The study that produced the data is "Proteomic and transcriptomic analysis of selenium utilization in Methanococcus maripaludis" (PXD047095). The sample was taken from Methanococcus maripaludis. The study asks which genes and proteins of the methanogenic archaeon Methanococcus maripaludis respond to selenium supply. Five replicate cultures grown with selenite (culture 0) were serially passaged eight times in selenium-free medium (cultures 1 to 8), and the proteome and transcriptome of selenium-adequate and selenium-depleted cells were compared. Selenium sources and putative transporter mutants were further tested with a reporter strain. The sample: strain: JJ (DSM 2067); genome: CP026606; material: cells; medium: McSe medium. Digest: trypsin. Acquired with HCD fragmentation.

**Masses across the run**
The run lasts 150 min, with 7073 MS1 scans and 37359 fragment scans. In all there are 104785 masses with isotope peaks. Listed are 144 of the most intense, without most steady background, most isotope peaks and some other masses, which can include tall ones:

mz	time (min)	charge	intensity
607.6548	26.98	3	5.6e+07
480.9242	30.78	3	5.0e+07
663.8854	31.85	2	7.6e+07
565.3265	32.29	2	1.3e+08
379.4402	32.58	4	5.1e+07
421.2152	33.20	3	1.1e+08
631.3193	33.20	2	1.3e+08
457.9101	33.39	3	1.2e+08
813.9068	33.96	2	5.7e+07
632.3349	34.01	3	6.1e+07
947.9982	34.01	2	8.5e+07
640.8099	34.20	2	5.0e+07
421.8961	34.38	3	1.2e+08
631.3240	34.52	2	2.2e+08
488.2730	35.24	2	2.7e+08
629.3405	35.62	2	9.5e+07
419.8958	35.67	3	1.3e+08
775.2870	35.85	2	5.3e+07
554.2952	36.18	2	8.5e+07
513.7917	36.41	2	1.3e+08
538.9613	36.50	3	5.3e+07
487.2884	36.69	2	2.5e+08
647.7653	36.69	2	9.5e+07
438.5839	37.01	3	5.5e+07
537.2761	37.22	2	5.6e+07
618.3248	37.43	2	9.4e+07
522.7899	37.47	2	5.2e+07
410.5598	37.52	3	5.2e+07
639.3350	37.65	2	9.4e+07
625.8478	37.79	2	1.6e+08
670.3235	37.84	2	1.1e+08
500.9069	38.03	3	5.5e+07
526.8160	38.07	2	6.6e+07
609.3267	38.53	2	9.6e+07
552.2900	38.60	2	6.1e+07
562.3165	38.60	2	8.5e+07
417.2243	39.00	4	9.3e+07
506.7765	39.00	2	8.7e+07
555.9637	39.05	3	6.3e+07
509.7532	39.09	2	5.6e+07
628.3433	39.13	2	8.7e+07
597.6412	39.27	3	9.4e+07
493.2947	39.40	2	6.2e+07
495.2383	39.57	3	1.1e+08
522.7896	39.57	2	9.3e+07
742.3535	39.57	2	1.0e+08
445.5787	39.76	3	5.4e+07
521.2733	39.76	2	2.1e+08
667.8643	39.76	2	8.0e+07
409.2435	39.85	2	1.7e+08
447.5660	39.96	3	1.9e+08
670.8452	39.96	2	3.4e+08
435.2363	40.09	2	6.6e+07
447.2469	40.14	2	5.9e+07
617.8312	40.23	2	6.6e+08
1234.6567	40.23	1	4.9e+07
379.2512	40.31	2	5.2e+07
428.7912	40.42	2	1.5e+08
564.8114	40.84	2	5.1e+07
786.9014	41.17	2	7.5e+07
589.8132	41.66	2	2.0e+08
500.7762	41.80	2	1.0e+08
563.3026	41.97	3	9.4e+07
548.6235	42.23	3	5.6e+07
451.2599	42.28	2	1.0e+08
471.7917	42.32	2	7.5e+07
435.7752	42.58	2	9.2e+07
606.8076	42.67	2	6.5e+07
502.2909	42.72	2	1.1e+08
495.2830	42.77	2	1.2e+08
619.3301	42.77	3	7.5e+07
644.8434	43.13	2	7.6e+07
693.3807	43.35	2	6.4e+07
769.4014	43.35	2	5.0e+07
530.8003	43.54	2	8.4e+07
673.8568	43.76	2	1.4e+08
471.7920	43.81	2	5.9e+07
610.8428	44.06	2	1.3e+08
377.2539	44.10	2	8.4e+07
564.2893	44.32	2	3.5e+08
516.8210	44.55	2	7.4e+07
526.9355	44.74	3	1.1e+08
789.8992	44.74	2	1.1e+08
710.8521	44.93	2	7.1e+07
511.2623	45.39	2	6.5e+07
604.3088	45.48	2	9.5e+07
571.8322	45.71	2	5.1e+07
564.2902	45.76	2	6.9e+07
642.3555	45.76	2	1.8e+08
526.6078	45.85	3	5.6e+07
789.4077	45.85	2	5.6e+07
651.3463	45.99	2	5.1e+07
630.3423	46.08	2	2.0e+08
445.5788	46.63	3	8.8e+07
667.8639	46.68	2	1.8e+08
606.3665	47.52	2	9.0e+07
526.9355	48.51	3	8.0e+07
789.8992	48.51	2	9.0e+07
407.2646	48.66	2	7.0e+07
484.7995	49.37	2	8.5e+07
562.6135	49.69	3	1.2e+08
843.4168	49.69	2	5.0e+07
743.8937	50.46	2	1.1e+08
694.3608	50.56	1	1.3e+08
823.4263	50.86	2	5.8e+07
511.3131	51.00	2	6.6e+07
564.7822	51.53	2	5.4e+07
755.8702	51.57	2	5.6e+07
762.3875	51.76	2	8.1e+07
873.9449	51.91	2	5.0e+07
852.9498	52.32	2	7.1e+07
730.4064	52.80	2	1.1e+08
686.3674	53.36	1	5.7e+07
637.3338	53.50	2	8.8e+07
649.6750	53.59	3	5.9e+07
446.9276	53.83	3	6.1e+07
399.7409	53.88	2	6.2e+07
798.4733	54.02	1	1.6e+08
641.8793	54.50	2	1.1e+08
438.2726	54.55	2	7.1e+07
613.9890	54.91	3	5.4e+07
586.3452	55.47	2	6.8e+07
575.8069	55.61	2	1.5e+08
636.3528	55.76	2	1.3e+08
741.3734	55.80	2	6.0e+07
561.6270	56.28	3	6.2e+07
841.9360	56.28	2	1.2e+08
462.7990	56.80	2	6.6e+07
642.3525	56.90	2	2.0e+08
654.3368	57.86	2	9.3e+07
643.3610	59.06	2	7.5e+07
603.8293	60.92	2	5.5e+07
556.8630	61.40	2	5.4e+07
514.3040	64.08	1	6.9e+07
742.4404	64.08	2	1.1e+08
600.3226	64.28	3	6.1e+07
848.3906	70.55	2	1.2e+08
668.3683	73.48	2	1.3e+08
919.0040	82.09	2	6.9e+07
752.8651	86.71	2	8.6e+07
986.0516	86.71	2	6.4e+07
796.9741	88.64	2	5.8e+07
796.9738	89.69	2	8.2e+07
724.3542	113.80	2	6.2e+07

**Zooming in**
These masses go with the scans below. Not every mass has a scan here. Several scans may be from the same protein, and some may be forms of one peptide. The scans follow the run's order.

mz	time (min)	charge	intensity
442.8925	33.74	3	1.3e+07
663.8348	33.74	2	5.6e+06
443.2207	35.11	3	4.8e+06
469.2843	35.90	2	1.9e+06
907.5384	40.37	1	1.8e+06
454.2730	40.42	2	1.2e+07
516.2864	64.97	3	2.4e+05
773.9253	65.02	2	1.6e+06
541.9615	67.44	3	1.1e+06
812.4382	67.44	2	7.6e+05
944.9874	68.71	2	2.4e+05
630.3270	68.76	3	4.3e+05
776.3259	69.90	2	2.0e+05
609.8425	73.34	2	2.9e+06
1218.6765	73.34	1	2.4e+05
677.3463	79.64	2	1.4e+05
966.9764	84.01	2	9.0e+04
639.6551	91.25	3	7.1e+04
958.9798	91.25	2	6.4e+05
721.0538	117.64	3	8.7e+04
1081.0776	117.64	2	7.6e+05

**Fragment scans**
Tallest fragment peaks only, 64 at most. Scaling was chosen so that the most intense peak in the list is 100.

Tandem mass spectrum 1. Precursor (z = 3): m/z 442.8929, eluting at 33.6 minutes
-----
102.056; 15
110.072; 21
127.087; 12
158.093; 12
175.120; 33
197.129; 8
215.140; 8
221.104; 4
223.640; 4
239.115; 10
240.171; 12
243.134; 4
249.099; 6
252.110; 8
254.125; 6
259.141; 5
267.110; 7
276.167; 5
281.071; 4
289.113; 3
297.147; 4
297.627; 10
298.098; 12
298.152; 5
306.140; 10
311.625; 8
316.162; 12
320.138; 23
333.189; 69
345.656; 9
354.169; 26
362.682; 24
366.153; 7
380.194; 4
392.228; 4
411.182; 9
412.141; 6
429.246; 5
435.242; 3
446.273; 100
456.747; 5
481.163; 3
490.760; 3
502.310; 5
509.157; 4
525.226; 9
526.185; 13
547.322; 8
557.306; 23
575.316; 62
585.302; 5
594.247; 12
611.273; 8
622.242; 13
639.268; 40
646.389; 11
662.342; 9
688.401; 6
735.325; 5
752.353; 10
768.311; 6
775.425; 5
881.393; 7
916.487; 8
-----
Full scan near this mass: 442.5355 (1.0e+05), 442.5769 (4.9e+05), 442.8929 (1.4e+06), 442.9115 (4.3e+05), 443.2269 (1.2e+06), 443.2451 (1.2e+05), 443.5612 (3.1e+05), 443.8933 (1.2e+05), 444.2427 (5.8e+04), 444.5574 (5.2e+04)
Possible sequences:
1. IC(+57.02)HNNLEIGTR [0.99]
From: UPF0179 protein HNP92_000819 (HNP92_000819, A0A2L1CBE1)
What each peak is:
ion	m/z
y4	446.27
y3	333.19
y5	575.32
b5	639.27
y1	175.12
b5++	320.14
y5-H2O	557.31
immonium H	110.07
immonium E	102.06
b5-NH3	622.24
internal-C(+57.02)HNN	526.19
internal-C(+57.02)H	298.10
y3-NH3	316.16
y1-NH3	158.09
b6	752.35
b4	525.23
b3	411.18
b5-NH3++	311.63
internal-HN	252.11
y8	916.49
internal-LE-CO	215.14
a5	611.27
b7	881.39
internal-HNN	366.15
y6	688.40
internal-C(+57.02)HN	412.14
y4-NH3	429.25
y2	276.17
y2-NH3	259.14
b6-NH3	735.33
y4++	223.64
internal-LE	243.13

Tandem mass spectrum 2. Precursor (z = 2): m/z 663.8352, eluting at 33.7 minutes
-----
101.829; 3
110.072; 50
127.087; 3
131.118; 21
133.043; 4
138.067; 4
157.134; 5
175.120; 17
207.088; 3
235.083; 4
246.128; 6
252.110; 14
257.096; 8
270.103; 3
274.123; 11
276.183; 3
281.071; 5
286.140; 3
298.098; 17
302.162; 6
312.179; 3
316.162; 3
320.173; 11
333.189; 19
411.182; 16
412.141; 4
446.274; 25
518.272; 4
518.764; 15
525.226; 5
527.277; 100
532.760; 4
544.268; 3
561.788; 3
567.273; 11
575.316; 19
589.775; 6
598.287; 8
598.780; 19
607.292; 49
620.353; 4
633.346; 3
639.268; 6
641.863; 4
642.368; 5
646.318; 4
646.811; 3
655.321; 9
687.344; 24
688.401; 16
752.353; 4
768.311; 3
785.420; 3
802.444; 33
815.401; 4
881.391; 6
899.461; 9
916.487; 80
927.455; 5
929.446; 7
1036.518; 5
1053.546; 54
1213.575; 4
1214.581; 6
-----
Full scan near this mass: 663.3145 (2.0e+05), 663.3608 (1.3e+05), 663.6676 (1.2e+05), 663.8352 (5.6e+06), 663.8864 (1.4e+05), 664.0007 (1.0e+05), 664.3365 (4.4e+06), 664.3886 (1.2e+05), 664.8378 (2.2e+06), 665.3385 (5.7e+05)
Same neutral mass as scan 1, in a different charge state and at about the same time. Shared peaks include scan 1's b6, b7, y1, y3, y4, y5, y6 and y8.
Possible sequences:
1. IC(+57.02)HNNLEIGTR [0.99]
From: UPF0179 protein HNP92_000819 (HNP92_000819, A0A2L1CBE1)
What each peak is:
ion	m/z
y9++	527.28
y8	916.49
y9	1053.55
immonium H	110.07
y10++	607.29
y7	802.44
y4	446.27
y10-NH3++	598.78
y5	575.32
y3	333.19
y1	175.12
internal-C(+57.02)H	298.10
b3	411.18
y6	688.40
y9-NH3++	518.76
internal-HN	252.11
b2	274.12
y8-NH3	899.46
prec-NH3++	655.32
y10-H2O++	598.29
a2	246.13
b7	881.39
b5	639.27
y9-NH3	1036.52
b4	525.23
immonium C(cam)	133.04
internal-C(+57.02)HN	412.14
y9-H2O++	518.27
y10	1213.58
b6	752.35
y7-NH3	785.42
y3-NH3	316.16
internal-C(+57.02)H-CO	270.10

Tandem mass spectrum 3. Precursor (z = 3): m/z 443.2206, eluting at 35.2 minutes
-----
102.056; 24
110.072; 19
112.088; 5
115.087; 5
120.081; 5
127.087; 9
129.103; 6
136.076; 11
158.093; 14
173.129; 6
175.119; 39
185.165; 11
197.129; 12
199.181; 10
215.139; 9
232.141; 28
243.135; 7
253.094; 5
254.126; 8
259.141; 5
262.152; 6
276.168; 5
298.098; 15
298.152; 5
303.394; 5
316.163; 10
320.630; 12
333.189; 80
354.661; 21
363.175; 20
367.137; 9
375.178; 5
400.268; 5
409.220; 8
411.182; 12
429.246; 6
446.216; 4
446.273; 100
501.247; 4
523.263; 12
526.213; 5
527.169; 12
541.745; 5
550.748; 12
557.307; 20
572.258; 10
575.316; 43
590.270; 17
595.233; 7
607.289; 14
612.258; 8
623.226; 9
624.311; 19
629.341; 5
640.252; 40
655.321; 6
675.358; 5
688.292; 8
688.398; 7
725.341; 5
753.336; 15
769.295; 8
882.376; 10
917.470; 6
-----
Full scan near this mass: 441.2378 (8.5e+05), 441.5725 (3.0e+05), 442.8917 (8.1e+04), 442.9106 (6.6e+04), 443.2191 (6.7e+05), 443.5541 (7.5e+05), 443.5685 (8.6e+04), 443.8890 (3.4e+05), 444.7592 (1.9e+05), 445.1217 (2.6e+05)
Relative to scan 1, this peptide measures about 0.98 Da heavier. Recurring here: that scan's b3, y1, y2, y3, y4, y5 and y6. Moved by the same mass, divided by the ion's charge: that scan's b4 to 526.21, b5 to 640.25, b5++ to 320.63, b6 to 753.34, b7 to 882.38.
Possible sequences:
1. IC(+57.02)HN(+0.98)NLEIGTR [0.65]
2. IC(+57.02)HNN(+0.98)LEIGTR [0.30]
The fragments leave the site open.
From: UPF0179 protein HNP92_000819 (HNP92_000819, A0A2L1CBE1)
What each peak is for the first candidate:
ion	m/z
y4	446.27
y3	333.19
y5	575.32
b5	640.25
y1	175.12
immonium E	102.06
y5-H2O	557.31
immonium H	110.07
b6	753.34
internal-C(+57.02)H	298.10
y1-NH3	158.09
b3	411.18
b5++	320.63
internal-C(+57.02)HN(+0.98)N	527.17
b7	882.38
y3-NH3	316.16
internal-LE-CO	215.14
b5-NH3	623.23
internal-HN(+0.98)N	367.14
a5	612.26
internal-LE	243.14
y6	688.40
y8	917.47
y4-NH3	429.25
y2	276.17
internal-HN(+0.98)	253.09
b4	526.21
a6	725.34
y2-NH3	259.14
immonium R-NH3	112.09

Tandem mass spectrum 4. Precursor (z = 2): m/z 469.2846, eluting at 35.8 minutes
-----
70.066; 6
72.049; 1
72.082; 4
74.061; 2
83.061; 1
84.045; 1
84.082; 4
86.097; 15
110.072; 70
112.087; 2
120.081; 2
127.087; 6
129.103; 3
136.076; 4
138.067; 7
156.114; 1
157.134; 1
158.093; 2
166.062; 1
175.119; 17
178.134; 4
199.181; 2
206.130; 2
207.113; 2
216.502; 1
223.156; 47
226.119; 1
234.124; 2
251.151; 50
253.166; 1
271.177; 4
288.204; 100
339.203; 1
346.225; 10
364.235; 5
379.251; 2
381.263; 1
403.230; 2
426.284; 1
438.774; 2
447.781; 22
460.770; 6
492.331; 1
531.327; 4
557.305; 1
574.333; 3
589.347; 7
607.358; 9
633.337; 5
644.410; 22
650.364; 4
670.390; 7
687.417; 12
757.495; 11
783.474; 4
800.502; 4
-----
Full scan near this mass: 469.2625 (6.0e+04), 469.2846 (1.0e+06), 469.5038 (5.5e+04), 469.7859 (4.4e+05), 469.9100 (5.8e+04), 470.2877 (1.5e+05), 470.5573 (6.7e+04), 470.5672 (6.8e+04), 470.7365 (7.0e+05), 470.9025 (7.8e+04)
Possible sequences:
1. HLLK(+43.01)DIR [0.90]
From: Aminoglycoside phosphotransferase (APT) family kinase protein (HNP92_001241, A0A2L1CAC5)
What each peak is:
ion	m/z
y2	288.20
immonium H	110.07
b2	251.15
a2	223.16
y1	175.12
immonium L/I	86.10
y5	687.42
b3-H2O	346.23
y5-NH3	670.39
prec-NH3++	460.77
b5-NH3	633.34
b3	364.24
b5	650.36
y6	800.50
y6-NH3	783.47
y2-NH3	271.18
y4	574.33
y1-NH3	158.09
y3	403.23
immonium R-NH3	112.09
y4-NH3	557.31

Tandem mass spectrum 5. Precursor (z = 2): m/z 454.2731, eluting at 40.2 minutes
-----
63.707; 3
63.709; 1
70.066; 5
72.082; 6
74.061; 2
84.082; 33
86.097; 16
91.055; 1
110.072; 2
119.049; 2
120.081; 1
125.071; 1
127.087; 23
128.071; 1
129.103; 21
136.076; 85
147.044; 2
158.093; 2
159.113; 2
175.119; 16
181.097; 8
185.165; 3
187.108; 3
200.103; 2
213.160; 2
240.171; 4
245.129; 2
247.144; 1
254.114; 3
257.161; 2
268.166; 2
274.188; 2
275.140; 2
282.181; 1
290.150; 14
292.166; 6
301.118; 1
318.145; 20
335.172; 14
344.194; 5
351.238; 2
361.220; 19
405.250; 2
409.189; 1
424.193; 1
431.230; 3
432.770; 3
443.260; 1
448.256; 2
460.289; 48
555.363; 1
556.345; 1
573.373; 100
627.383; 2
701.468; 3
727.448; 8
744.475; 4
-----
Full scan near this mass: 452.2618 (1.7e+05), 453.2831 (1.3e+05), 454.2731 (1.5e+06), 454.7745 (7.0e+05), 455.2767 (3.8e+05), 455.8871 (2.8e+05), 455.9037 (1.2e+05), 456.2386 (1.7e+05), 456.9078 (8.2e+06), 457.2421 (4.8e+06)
Possible sequences:
1. YK(+43.01)IVSVR [0.90]
From: UPF0179 protein HNP92_000819 (HNP92_000819, A0A2L1CBE1) (or a close relative)
What each peak is:
ion	m/z
y5	573.37
immonium Y	136.08
y4	460.29
b2-NH3	318.15
y3	361.22
y1	175.12
immonium L/I	86.10
b2	335.17
y6-NH3	727.45
immonium V	72.08
y3-NH3	344.19
y6	744.48
internal-IV-CO	185.17
b3-NH3	431.23
internal-VS	187.11
internal-IV	213.16
y1-NH3	158.09
y2	274.19
y2-NH3	257.16
b3	448.26
internal-VS-CO	159.11
y5-NH3	556.35
y5-H2O	555.36
y4-NH3	443.26

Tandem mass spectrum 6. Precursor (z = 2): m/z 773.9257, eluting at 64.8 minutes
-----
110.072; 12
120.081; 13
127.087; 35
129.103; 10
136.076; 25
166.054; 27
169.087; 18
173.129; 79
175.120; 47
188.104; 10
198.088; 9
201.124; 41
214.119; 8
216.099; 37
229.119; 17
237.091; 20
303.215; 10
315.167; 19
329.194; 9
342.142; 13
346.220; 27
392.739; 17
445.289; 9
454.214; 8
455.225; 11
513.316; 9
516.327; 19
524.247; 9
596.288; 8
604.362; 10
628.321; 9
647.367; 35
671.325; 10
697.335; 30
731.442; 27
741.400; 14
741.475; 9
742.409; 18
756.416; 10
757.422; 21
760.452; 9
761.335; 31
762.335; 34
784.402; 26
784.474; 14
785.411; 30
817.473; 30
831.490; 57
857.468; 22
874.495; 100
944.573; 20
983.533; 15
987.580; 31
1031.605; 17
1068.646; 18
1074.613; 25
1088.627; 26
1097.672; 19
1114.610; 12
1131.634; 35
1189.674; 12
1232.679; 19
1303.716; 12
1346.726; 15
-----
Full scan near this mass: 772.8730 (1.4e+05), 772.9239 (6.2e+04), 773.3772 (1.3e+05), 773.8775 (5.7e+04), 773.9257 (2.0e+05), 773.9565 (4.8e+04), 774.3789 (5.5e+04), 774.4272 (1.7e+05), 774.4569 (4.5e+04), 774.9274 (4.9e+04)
Possible sequences:
1. TVNTGSLGGIMAVK(+43.01)R [0.90]
From: Molybdopterin molybdenumtransferase (moeA_1, A0A2L1C939)
What each peak is:
ion	m/z
y8	874.50
a2	173.13
y1	175.12
b2	201.12
internal-NT	216.10
y5	647.37
y11	1131.63
y9	987.58
y7	817.47
y2	346.22
y10	1074.61
y8-NH3	857.47
y4	516.33
b3	315.17
y12	1232.68
y13	1346.73
y11-NH3	1114.61
b5-H2O	455.23
internal-NT-CO	188.10
y2-NH3	329.19
y3	445.29
y6	760.45
internal-NT-H2O	198.09
internal-VN	214.12

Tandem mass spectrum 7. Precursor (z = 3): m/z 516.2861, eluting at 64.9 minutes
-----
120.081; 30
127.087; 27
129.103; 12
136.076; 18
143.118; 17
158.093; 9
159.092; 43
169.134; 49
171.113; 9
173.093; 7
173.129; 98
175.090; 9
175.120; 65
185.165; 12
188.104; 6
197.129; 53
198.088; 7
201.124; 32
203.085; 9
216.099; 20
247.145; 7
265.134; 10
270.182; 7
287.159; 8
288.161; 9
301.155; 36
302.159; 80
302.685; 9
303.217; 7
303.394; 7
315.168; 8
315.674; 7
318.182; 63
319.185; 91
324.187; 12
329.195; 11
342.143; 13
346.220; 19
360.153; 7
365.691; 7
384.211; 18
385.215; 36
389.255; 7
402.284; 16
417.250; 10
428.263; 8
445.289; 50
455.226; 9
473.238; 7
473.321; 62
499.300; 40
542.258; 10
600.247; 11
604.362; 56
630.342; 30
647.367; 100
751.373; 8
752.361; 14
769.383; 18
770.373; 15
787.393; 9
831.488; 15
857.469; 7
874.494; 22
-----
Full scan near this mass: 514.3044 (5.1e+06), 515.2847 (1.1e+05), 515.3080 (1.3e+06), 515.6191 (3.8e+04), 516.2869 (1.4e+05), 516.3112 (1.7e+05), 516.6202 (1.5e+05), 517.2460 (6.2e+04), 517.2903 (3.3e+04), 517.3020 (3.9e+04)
Same neutral mass as scan 6, at another charge and at about the same time. Shared peaks include that scan's b2, b3, y1, y2, y3, y5 and y8.
Possible sequences:
1. TVNTGSLGGIMAVK(+43.01)R [0.90]
From: Molybdopterin molybdenumtransferase (moeA_1, A0A2L1C939)
What each peak is:
ion	m/z
y5	647.37
a2	173.13
y1	175.12
y3	445.29
y4-NH3	499.30
b2	201.12
y5-NH3	630.34
y8	874.49
y2	346.22
b9-H2O	769.38
b9-NH3	770.37
y5++	324.19
y2-NH3	329.20
b6-H2O	542.26
b9	787.39
y1-NH3	158.09
b5-H2O	455.23
b3	315.17
y3-NH3	428.26
y8-NH3	857.47
internal-NTGS	360.15
b5	473.24
y5-NH3++	315.67

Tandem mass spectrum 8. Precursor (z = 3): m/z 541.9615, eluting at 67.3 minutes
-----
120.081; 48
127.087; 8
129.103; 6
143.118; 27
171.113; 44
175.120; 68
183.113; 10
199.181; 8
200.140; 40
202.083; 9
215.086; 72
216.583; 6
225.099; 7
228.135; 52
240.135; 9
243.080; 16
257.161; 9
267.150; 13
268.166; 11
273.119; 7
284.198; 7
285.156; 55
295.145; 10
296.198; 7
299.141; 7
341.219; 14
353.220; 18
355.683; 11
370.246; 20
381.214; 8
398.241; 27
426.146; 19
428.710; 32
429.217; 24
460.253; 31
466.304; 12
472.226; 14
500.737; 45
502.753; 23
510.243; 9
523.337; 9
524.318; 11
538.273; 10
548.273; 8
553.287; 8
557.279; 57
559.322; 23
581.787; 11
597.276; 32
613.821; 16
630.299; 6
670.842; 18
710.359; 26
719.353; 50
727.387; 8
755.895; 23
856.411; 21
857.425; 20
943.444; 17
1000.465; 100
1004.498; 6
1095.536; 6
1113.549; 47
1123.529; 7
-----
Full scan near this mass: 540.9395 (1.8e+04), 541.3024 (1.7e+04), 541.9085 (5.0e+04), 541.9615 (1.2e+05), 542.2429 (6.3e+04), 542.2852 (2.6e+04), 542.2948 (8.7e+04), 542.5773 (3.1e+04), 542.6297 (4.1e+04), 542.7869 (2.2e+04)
Possible sequences:
1. IGLNIIGSHC(+57.02)VGIDR [0.99]
From: Molybdopterin molybdenumtransferase (moeA_1, A0A2L1C939)
What each peak is:
ion	m/z
y9	1000.47
y1	175.12
y10++	557.28
internal-GLN	285.16
internal-LN	228.14
y6	719.35
y10	1113.55
y9++	500.74
b2	171.11
internal-LN-CO	200.14
y7++	428.71
y4	460.25
a2	143.12
b4	398.24
y5	559.32
y14++	755.90
y7	856.41
a4	370.25
y12++	670.84
y8	943.44
y11++	613.82
internal-LNI	341.22
y8++	472.23
y10-H2O++	548.27
b4-NH3	381.21
y13++	727.39
y2-NH3	273.12
b3	284.20
internal-SH	225.10
y10-H2O	1095.54

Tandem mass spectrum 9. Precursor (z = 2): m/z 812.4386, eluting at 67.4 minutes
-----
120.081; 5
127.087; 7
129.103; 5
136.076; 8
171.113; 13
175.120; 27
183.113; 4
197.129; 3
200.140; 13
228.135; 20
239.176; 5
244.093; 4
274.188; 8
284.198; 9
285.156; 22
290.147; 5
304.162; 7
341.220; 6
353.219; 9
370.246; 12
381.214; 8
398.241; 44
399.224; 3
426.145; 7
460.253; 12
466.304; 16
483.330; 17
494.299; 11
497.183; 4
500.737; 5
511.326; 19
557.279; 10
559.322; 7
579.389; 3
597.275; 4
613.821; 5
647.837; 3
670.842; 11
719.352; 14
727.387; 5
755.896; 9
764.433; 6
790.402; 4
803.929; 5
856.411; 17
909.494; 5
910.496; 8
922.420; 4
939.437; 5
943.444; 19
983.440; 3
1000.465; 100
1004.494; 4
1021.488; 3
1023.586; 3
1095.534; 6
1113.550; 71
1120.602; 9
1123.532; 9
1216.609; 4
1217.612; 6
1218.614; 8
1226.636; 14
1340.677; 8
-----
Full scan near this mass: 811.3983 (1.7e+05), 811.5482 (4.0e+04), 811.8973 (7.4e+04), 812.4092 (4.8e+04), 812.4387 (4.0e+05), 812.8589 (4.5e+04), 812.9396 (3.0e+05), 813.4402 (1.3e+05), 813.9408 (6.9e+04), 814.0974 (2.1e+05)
The same neutral mass as scan 8, in a different charge state and at about the same time. The peaks in common include that scan's y9, y9++, y10, y10++, y11++, y12++, y13++ and y14++.
Possible sequences:
1. IGLNIIGSHC(+57.02)VGIDR [0.99]
From: Molybdopterin molybdenumtransferase (moeA_1, A0A2L1C939)
What each peak is:
ion	m/z
y9	1000.47
y10	1113.55
b4	398.24
y1	175.12
internal-GLN	285.16
internal-LN	228.14
b5	511.33
y8	943.44
y7	856.41
a5	483.33
y11	1226.64
y6	719.35
internal-LN-CO	200.14
b2	171.11
y4	460.25
a4	370.25
b5-NH3	494.30
y12++	670.84
y10++	557.28
b3	284.20
y14++	755.90
y12	1340.68
b4-NH3	381.21
y5	559.32
internal-LNI	341.22
y10-H2O	1095.53
y13++	727.39
prec-NH3++	803.93
y11++	613.82
y9++	500.74
y2	290.15
y9-NH3	983.44

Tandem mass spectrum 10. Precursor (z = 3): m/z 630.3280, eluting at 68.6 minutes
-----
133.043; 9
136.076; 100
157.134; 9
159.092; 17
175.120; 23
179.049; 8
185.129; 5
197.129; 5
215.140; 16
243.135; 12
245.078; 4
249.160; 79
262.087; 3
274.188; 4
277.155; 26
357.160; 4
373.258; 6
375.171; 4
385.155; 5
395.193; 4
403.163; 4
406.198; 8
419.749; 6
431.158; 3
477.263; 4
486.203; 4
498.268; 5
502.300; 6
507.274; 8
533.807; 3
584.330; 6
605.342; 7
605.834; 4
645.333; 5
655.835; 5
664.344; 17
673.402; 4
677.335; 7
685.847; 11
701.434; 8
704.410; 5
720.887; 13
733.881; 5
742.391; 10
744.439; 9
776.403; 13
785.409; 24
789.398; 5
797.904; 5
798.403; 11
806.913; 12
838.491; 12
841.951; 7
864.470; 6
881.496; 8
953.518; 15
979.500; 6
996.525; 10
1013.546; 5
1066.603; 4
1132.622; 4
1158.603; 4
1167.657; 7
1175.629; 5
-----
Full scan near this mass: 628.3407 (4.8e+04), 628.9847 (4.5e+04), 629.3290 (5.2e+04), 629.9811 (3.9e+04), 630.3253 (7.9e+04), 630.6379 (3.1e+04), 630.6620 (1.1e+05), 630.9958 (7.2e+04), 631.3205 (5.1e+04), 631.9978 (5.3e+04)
Possible sequences: unidentified

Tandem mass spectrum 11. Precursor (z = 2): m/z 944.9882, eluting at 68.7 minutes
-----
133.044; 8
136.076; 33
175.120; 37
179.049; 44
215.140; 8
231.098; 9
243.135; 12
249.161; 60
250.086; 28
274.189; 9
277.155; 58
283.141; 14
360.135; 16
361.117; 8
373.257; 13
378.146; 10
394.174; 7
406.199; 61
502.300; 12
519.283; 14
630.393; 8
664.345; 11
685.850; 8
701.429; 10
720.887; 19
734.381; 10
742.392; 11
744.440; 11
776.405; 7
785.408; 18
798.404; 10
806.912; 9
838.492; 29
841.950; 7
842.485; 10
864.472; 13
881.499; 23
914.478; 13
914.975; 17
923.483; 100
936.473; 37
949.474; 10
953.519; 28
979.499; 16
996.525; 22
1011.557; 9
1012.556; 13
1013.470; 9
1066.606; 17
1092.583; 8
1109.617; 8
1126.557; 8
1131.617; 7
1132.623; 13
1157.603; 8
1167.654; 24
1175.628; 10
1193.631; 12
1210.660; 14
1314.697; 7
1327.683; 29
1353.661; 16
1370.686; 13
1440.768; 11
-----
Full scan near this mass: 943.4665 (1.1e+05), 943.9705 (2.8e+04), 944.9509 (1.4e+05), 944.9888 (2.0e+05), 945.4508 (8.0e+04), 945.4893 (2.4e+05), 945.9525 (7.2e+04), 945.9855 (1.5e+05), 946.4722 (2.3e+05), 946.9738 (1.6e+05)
Possible sequences:
1. YLELC(+57.02)TIDHAK(+43.01)EVVR [0.60]
From: Molybdopterin molybdenumtransferase (moeA_1, A0A2L1C939), if the peptide is right
What each peak is:
ion	m/z
b3	406.20
a2	249.16
b2	277.16
prec-NH3++	936.47
y1	175.12
immonium Y	136.08
y7	881.50
y8	996.53
y11-NH3	1353.66
y8-NH3	979.50
y10	1210.66
b4	519.28
y3	373.26
y7-NH3	864.47
y11	1370.69
y10-NH3	1193.63
internal-LE	243.14
y4	502.30
y12++	742.39
y6	744.44
y13-NH3++	798.40
y2	274.19
y13++	806.91
internal-TI	215.14
immonium C(cam)	133.04
y11++	685.85
y9-NH3	1092.58
y9	1109.62

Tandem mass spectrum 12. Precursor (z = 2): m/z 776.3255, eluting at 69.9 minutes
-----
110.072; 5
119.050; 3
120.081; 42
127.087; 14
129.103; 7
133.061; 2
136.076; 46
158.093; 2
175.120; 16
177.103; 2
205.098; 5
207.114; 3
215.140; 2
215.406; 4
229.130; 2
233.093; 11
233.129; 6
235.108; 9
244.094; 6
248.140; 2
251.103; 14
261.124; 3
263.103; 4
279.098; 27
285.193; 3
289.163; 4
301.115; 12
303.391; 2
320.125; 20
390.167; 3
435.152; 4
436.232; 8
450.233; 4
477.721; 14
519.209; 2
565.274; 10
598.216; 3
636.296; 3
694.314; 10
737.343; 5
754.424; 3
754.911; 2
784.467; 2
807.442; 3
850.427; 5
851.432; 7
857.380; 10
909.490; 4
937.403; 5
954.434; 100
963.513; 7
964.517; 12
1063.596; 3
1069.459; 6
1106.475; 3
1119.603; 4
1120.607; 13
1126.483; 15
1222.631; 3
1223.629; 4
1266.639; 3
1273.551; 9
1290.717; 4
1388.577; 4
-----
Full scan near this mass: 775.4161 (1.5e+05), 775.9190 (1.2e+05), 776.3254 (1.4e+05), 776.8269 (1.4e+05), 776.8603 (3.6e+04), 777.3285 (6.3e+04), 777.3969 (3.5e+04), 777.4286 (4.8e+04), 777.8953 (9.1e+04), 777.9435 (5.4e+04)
Possible sequences:
1. YDFGDPYEEFNR [0.99]
From: Aminoglycoside phosphotransferase (APT) family kinase protein (HNP92_001241, A0A2L1CAC5)
What each peak is:
ion	m/z
y7	954.43
immonium Y	136.08
immonium F	120.08
b2	279.10
internal-DFG	320.13
y1	175.12
y9	1126.48
a2	251.10
y7++	477.72
y4	565.27
y5	694.31
y6	857.38
y10	1273.55
internal-DF-CO	235.11
y3	436.23
y8	1069.46
internal-PY-CO	233.13
internal-FG	205.10
y7-NH3	937.40
internal-DF	263.10
internal-DFGD	435.15
y11	1388.58
y2	289.16
internal-PYE	390.17
b5	598.22
internal-PY	261.12
internal-PYEE	519.21
y1-NH3	158.09
internal-FG-CO	177.10

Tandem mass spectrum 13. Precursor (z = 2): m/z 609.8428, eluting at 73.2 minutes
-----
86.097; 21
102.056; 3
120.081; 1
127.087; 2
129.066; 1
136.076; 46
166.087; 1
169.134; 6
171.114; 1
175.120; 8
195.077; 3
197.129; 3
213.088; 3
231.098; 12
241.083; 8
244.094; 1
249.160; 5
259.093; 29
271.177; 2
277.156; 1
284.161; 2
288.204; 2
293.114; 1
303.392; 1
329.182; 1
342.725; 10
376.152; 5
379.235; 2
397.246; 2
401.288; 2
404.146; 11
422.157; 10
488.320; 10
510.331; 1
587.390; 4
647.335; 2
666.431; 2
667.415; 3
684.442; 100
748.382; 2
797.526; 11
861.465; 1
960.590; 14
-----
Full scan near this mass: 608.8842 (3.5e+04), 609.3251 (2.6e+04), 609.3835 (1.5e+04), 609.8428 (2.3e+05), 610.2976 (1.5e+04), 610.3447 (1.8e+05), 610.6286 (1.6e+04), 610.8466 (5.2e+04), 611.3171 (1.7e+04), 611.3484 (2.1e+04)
Possible sequences:
1. EEYLPVSIIR [0.99]
From: Molybdopterin molybdenumtransferase (moeA_1, A0A2L1C939)
What each peak is:
ion	m/z
y6	684.44
immonium Y	136.08
b2	259.09
immonium L/I	86.10
y8	960.59
a2	231.10
b3-H2O	404.15
y7	797.53
y6++	342.73
y4	488.32
b3	422.16
b2-H2O	241.08
y1	175.12
internal-PV-CO	169.13
internal-YL-CO	249.16
y5	587.39
internal-PV	197.13
y6-NH3	667.42
a1	102.06
internal-LPVS	397.25
internal-PVS	284.16
y2	288.20
y6-H2O	666.43
y2-NH3	271.18
y3	401.29
internal-PVSII	510.33
internal-YL	277.16
internal-EY	293.11

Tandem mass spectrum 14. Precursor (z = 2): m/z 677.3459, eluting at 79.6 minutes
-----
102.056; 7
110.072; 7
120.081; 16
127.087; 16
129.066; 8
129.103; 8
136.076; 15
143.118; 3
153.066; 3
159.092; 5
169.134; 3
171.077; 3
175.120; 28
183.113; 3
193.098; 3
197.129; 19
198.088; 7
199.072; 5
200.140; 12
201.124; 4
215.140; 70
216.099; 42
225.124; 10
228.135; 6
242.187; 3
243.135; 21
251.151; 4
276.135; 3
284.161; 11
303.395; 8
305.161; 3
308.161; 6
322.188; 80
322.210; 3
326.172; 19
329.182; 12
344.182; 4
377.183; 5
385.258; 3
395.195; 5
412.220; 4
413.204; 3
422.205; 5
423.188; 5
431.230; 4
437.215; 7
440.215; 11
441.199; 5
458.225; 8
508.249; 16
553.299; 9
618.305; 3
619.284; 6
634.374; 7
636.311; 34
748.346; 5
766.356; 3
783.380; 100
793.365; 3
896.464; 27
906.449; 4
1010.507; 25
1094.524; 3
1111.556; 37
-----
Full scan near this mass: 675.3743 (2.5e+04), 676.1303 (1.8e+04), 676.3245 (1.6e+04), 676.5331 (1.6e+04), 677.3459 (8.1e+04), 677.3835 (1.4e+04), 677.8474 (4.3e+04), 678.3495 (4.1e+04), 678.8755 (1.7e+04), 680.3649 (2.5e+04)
Possible sequences:
1. EITNIFQADFR [0.99]
From: 50S ribosomal protein L11 methyltransferase (H0S71_08460, A0A7J9NM70)
What each peak is:
ion	m/z
y6	783.38
y2	322.19
a2	215.14
internal-TN	216.10
y9	1111.56
y5	636.31
y1	175.12
y7	896.46
y8	1010.51
b2	243.14
b3-H2O	326.17
immonium F	120.08
y4	508.25
internal-ITN	329.18
internal-NI-CO	200.14
b4-H2O	440.22
b2-H2O	225.12
b5-H2O	553.30
b4	458.23
internal-TN-H2O	198.09
y3	437.22
a1	102.06
y5-NH3	619.28
internal-NI	228.14
b4-NH3	441.20
b3	344.18
y6-NH3	766.36
y9-NH3	1094.52
y5-H2O	618.31
y2-NH3	305.16
internal-FQ	276.14

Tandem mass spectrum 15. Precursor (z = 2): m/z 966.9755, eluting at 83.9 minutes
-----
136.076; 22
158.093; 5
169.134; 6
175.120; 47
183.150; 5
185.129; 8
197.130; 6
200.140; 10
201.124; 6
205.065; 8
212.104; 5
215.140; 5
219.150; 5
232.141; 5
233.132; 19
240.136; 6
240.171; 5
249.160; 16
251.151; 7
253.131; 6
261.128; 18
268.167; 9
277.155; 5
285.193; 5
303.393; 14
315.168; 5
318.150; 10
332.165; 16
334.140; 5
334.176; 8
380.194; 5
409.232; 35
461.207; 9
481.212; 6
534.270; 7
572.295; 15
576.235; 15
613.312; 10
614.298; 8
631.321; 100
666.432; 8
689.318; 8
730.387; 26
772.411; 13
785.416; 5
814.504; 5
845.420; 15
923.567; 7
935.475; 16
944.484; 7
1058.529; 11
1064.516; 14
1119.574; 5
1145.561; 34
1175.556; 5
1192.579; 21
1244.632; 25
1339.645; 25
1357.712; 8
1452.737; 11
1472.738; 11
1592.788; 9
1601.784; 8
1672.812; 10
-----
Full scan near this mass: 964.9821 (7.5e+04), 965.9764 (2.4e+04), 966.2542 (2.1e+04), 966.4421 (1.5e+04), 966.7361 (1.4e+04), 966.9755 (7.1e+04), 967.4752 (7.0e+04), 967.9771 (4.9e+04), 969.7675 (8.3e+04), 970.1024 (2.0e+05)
Possible sequences:
1. M(+15.99)LAEDIVSNVDVPPFDR [0.99]
From: Molybdopterin molybdenumtransferase (moeA_1, A0A2L1C939)
What each peak is:
ion	m/z
y5	631.32
y1	175.12
y10	1145.56
y6	730.39
y11	1244.63
a2	233.13
b2	261.13
b3	332.17
b5	576.24
y7	845.42
y9	1058.53
y13	1472.74
y15	1672.81
y5-H2O	613.31
b3-CH4SO	268.17
b4	461.21
b6	689.32
y12	1357.71
y5-NH3	614.30
y14	1601.78
internal-LA	185.13
y4	534.27
y8	944.48
b2-CH4SO	197.13
y1-NH3	158.09

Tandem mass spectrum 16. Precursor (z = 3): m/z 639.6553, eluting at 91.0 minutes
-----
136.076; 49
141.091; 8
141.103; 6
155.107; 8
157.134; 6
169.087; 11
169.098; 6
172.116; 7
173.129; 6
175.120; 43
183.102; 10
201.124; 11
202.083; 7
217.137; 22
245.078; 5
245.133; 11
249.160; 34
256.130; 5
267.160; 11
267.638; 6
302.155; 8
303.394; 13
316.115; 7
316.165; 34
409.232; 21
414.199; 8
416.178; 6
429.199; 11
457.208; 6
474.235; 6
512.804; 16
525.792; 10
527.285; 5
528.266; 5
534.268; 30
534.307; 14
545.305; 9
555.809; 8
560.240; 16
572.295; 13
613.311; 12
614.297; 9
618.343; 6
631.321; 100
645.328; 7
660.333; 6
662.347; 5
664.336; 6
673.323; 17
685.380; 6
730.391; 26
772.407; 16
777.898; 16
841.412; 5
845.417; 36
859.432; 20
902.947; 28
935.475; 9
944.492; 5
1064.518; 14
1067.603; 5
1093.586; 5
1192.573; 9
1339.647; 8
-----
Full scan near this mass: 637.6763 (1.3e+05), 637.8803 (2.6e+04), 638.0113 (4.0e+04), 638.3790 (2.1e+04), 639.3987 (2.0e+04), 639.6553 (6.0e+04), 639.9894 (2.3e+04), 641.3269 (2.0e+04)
Relative to scan 15, the neutral mass is about 15.99 Da lighter. Recurring here: that scan's y1, y4, y5, y6, y7 and y8. Moved by the same mass: that scan's b2 to 245.13, b5 to 560.24, b6 to 673.32.
Possible sequences:
1. MLAEDIVSNVDVPPFDR [0.99]
From: Molybdopterin molybdenumtransferase (moeA_1, A0A2L1C939)
What each peak is:
ion	m/z
y5	631.32
y1	175.12
y7	845.42
y4	534.27
y6	730.39
a2	217.14
b8	859.43
b6	673.32
b5	560.24
y5-H2O	613.31
internal-LAED	429.20
b2	245.13
y5-NH3	614.30
internal-SN	202.08
internal-AED	316.12
a6	645.33
y4++	267.64
internal-SNVD	416.18
internal-PPFD	457.21
b8-H2O	841.41
y8	944.49
internal-ED	245.08

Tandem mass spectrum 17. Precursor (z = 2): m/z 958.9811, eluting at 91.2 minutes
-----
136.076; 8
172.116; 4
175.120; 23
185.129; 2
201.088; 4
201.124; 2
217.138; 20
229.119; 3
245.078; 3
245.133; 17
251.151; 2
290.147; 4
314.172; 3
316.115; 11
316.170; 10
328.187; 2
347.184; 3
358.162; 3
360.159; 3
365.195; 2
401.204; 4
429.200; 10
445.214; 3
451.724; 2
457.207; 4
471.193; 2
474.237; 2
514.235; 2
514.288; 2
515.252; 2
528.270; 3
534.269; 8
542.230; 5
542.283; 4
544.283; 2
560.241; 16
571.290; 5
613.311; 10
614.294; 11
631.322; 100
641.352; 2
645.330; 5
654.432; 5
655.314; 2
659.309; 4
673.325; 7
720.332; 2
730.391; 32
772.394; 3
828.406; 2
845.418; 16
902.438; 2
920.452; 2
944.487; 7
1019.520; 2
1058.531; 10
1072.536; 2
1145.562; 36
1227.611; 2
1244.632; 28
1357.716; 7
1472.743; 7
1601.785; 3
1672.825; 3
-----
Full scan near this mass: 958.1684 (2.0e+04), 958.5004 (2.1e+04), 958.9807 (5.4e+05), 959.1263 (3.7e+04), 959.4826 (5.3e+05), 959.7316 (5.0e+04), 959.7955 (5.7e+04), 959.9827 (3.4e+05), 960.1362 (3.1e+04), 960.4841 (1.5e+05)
The same neutral mass as scan 16, in a different charge state and at about the same time. Shared peaks include scan 16's b5, b6, y1, y4, y5, y6, y7 and y8.
Possible sequences:
1. MLAEDIVSNVDVPPFDR [0.99]
From: Molybdopterin molybdenumtransferase (moeA_1, A0A2L1C939)
What each peak is:
ion	m/z
y5	631.32
y10	1145.56
y6	730.39
y11	1244.63
y1	175.12
a2	217.14
b2	245.13
b5	560.24
y7	845.42
y5-NH3	614.29
internal-AED	316.12
internal-LAED	429.20
b3	316.17
y9	1058.53
y5-H2O	613.31
y4	534.27
y13	1472.74
y8	944.49
b6	673.33
y12	1357.72
a6	645.33
b5-H2O	542.23
internal-PPFD	457.21
internal-AE	201.09
y2	290.15
b4	445.21
b7	772.39
y14	1601.79
internal-EDI	358.16
internal-PFD	360.16
y15	1672.83
internal-ED	245.08
internal-LAE	314.17
internal-DI	229.12
b10	1072.54
internal-DI-CO	201.12
internal-LA	185.13
internal-DIV	328.19
b6-H2O	655.31
y15-NH3++	828.41
y11-NH3	1227.61

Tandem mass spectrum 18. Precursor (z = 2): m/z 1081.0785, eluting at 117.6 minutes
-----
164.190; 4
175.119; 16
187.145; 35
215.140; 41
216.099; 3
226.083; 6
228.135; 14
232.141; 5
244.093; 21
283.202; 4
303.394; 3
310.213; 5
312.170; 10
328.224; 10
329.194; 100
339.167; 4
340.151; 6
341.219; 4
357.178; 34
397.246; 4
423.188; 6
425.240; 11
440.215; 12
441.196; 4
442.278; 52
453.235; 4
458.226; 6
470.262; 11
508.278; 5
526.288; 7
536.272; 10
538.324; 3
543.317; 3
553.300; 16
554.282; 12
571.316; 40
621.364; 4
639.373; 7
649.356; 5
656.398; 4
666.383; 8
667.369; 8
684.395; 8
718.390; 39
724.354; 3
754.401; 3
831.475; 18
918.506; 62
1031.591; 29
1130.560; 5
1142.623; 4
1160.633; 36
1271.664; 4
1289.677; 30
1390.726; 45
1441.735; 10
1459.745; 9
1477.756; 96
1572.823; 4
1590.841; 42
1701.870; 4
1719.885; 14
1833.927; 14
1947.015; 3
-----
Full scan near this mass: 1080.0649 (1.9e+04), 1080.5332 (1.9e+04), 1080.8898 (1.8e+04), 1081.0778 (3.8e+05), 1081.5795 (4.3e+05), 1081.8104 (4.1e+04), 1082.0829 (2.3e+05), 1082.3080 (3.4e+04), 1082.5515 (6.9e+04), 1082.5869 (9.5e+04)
Possible sequences:
1. TLLNELSTEEISLFELPGR [0.99]
From: Molybdopterin molybdenumtransferase (moeA_1, A0A2L1C939)
What each peak is:
ion	m/z
y3	329.19
y13	1477.76
y8	918.51
y4	442.28
y12	1390.73
b14	1590.84
b2	215.14
b5	571.32
y6	718.39
y10	1160.63
a2	187.15
internal-LNE	357.18
y11	1289.68
y9	1031.59
internal-NE	244.09
y7	831.48
b5-H2O	553.30
y1	175.12
b15	1719.89
y16	1833.93
internal-LN	228.14
b5-NH3	554.28
internal-LLNE	470.26
b4-NH3	425.24
y3-NH3	312.17
b3	328.22
y13-H2O	1459.75
b6	684.40
b6-NH3	667.37
b6-H2O	666.38
internal-NE-H2O	226.08
b10	1130.56
b3-H2O	310.21
y2	232.14
y11-H2O	1271.66
b14-H2O	1572.82
internal-LNE-H2O	339.17
y10-H2O	1142.62
internal-LLN	341.22
a6	656.40
b15-H2O	1701.87
y17	1947.02
a5	543.32
b7-NH3	754.40
internal-NE-CO	216.10

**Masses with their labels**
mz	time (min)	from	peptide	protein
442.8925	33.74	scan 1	IC(+57.02)HNNLEIGTR	UPF0179 protein HNP92_000819 (A0A2L1CBE1)
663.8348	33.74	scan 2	IC(+57.02)HNNLEIGTR	UPF0179 protein HNP92_000819 (A0A2L1CBE1)
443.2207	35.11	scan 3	IC(+57.02)HN(+0.98)NLEIGTR (site uncertain)	UPF0179 protein HNP92_000819 (A0A2L1CBE1)
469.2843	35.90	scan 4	HLLK(+43.01)DIR	Aminoglycoside phosphotransferase (APT) family kinase protein (A0A2L1CAC5)
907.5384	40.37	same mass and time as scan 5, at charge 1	YK(+43.01)IVSVR	UPF0179 protein HNP92_000819 (A0A2L1CBE1) (or a close relative)
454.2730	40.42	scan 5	YK(+43.01)IVSVR	UPF0179 protein HNP92_000819 (A0A2L1CBE1) (or a close relative)
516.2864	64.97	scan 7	TVNTGSLGGIMAVK(+43.01)R	Molybdopterin molybdenumtransferase (A0A2L1C939)
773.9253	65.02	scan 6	TVNTGSLGGIMAVK(+43.01)R	Molybdopterin molybdenumtransferase (A0A2L1C939)
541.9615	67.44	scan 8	IGLNIIGSHC(+57.02)VGIDR	Molybdopterin molybdenumtransferase (A0A2L1C939)
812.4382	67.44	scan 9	IGLNIIGSHC(+57.02)VGIDR	Molybdopterin molybdenumtransferase (A0A2L1C939)
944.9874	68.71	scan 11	YLELC(+57.02)TIDHAK(+43.01)EVVR (uncertain)	Molybdopterin molybdenumtransferase (A0A2L1C939), if the peptide is right
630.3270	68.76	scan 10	unlabelled	-
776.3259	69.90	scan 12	YDFGDPYEEFNR	Aminoglycoside phosphotransferase (APT) family kinase protein (A0A2L1CAC5)
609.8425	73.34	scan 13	EEYLPVSIIR	Molybdopterin molybdenumtransferase (A0A2L1C939)
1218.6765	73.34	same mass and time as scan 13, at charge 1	EEYLPVSIIR	Molybdopterin molybdenumtransferase (A0A2L1C939)
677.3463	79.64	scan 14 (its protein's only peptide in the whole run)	EITNIFQADFR	50S ribosomal protein L11 methyltransferase (A0A7J9NM70) (rests on one peptide)
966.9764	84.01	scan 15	M(+15.99)LAEDIVSNVDVPPFDR	Molybdopterin molybdenumtransferase (A0A2L1C939)
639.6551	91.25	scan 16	MLAEDIVSNVDVPPFDR	Molybdopterin molybdenumtransferase (A0A2L1C939)
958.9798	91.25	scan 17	MLAEDIVSNVDVPPFDR	Molybdopterin molybdenumtransferase (A0A2L1C939)
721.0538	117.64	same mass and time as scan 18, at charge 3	TLLNELSTEEISLFELPGR	Molybdopterin molybdenumtransferase (A0A2L1C939)
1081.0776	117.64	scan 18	TLLNELSTEEISLFELPGR	Molybdopterin molybdenumtransferase (A0A2L1C939)

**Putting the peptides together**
- Scans 1, 2, 3 and 5: 2 peptides of UPF0179 protein HNP92_000819 (HNP92_000819, A0A2L1CBE1). These scans cover residues 35-52 of its 145 residues. 1 of the peptides could also come from a close relative.
- Scans 4 and 12: 2 peptides of Aminoglycoside phosphotransferase (APT) family kinase protein (HNP92_001241, A0A2L1CAC5). These scans cover residues 167-173 and 202-213 of its 308 residues.
- Scans 6, 7, 8, 9, 13, 15, 16, 17 and 18: 5 peptides of Molybdopterin molybdenumtransferase (moeA_1, A0A2L1C939). These scans cover residues 18-53, 337-346, 397-411 and 422-436 of its 616 residues. Scan 11 may belong here too.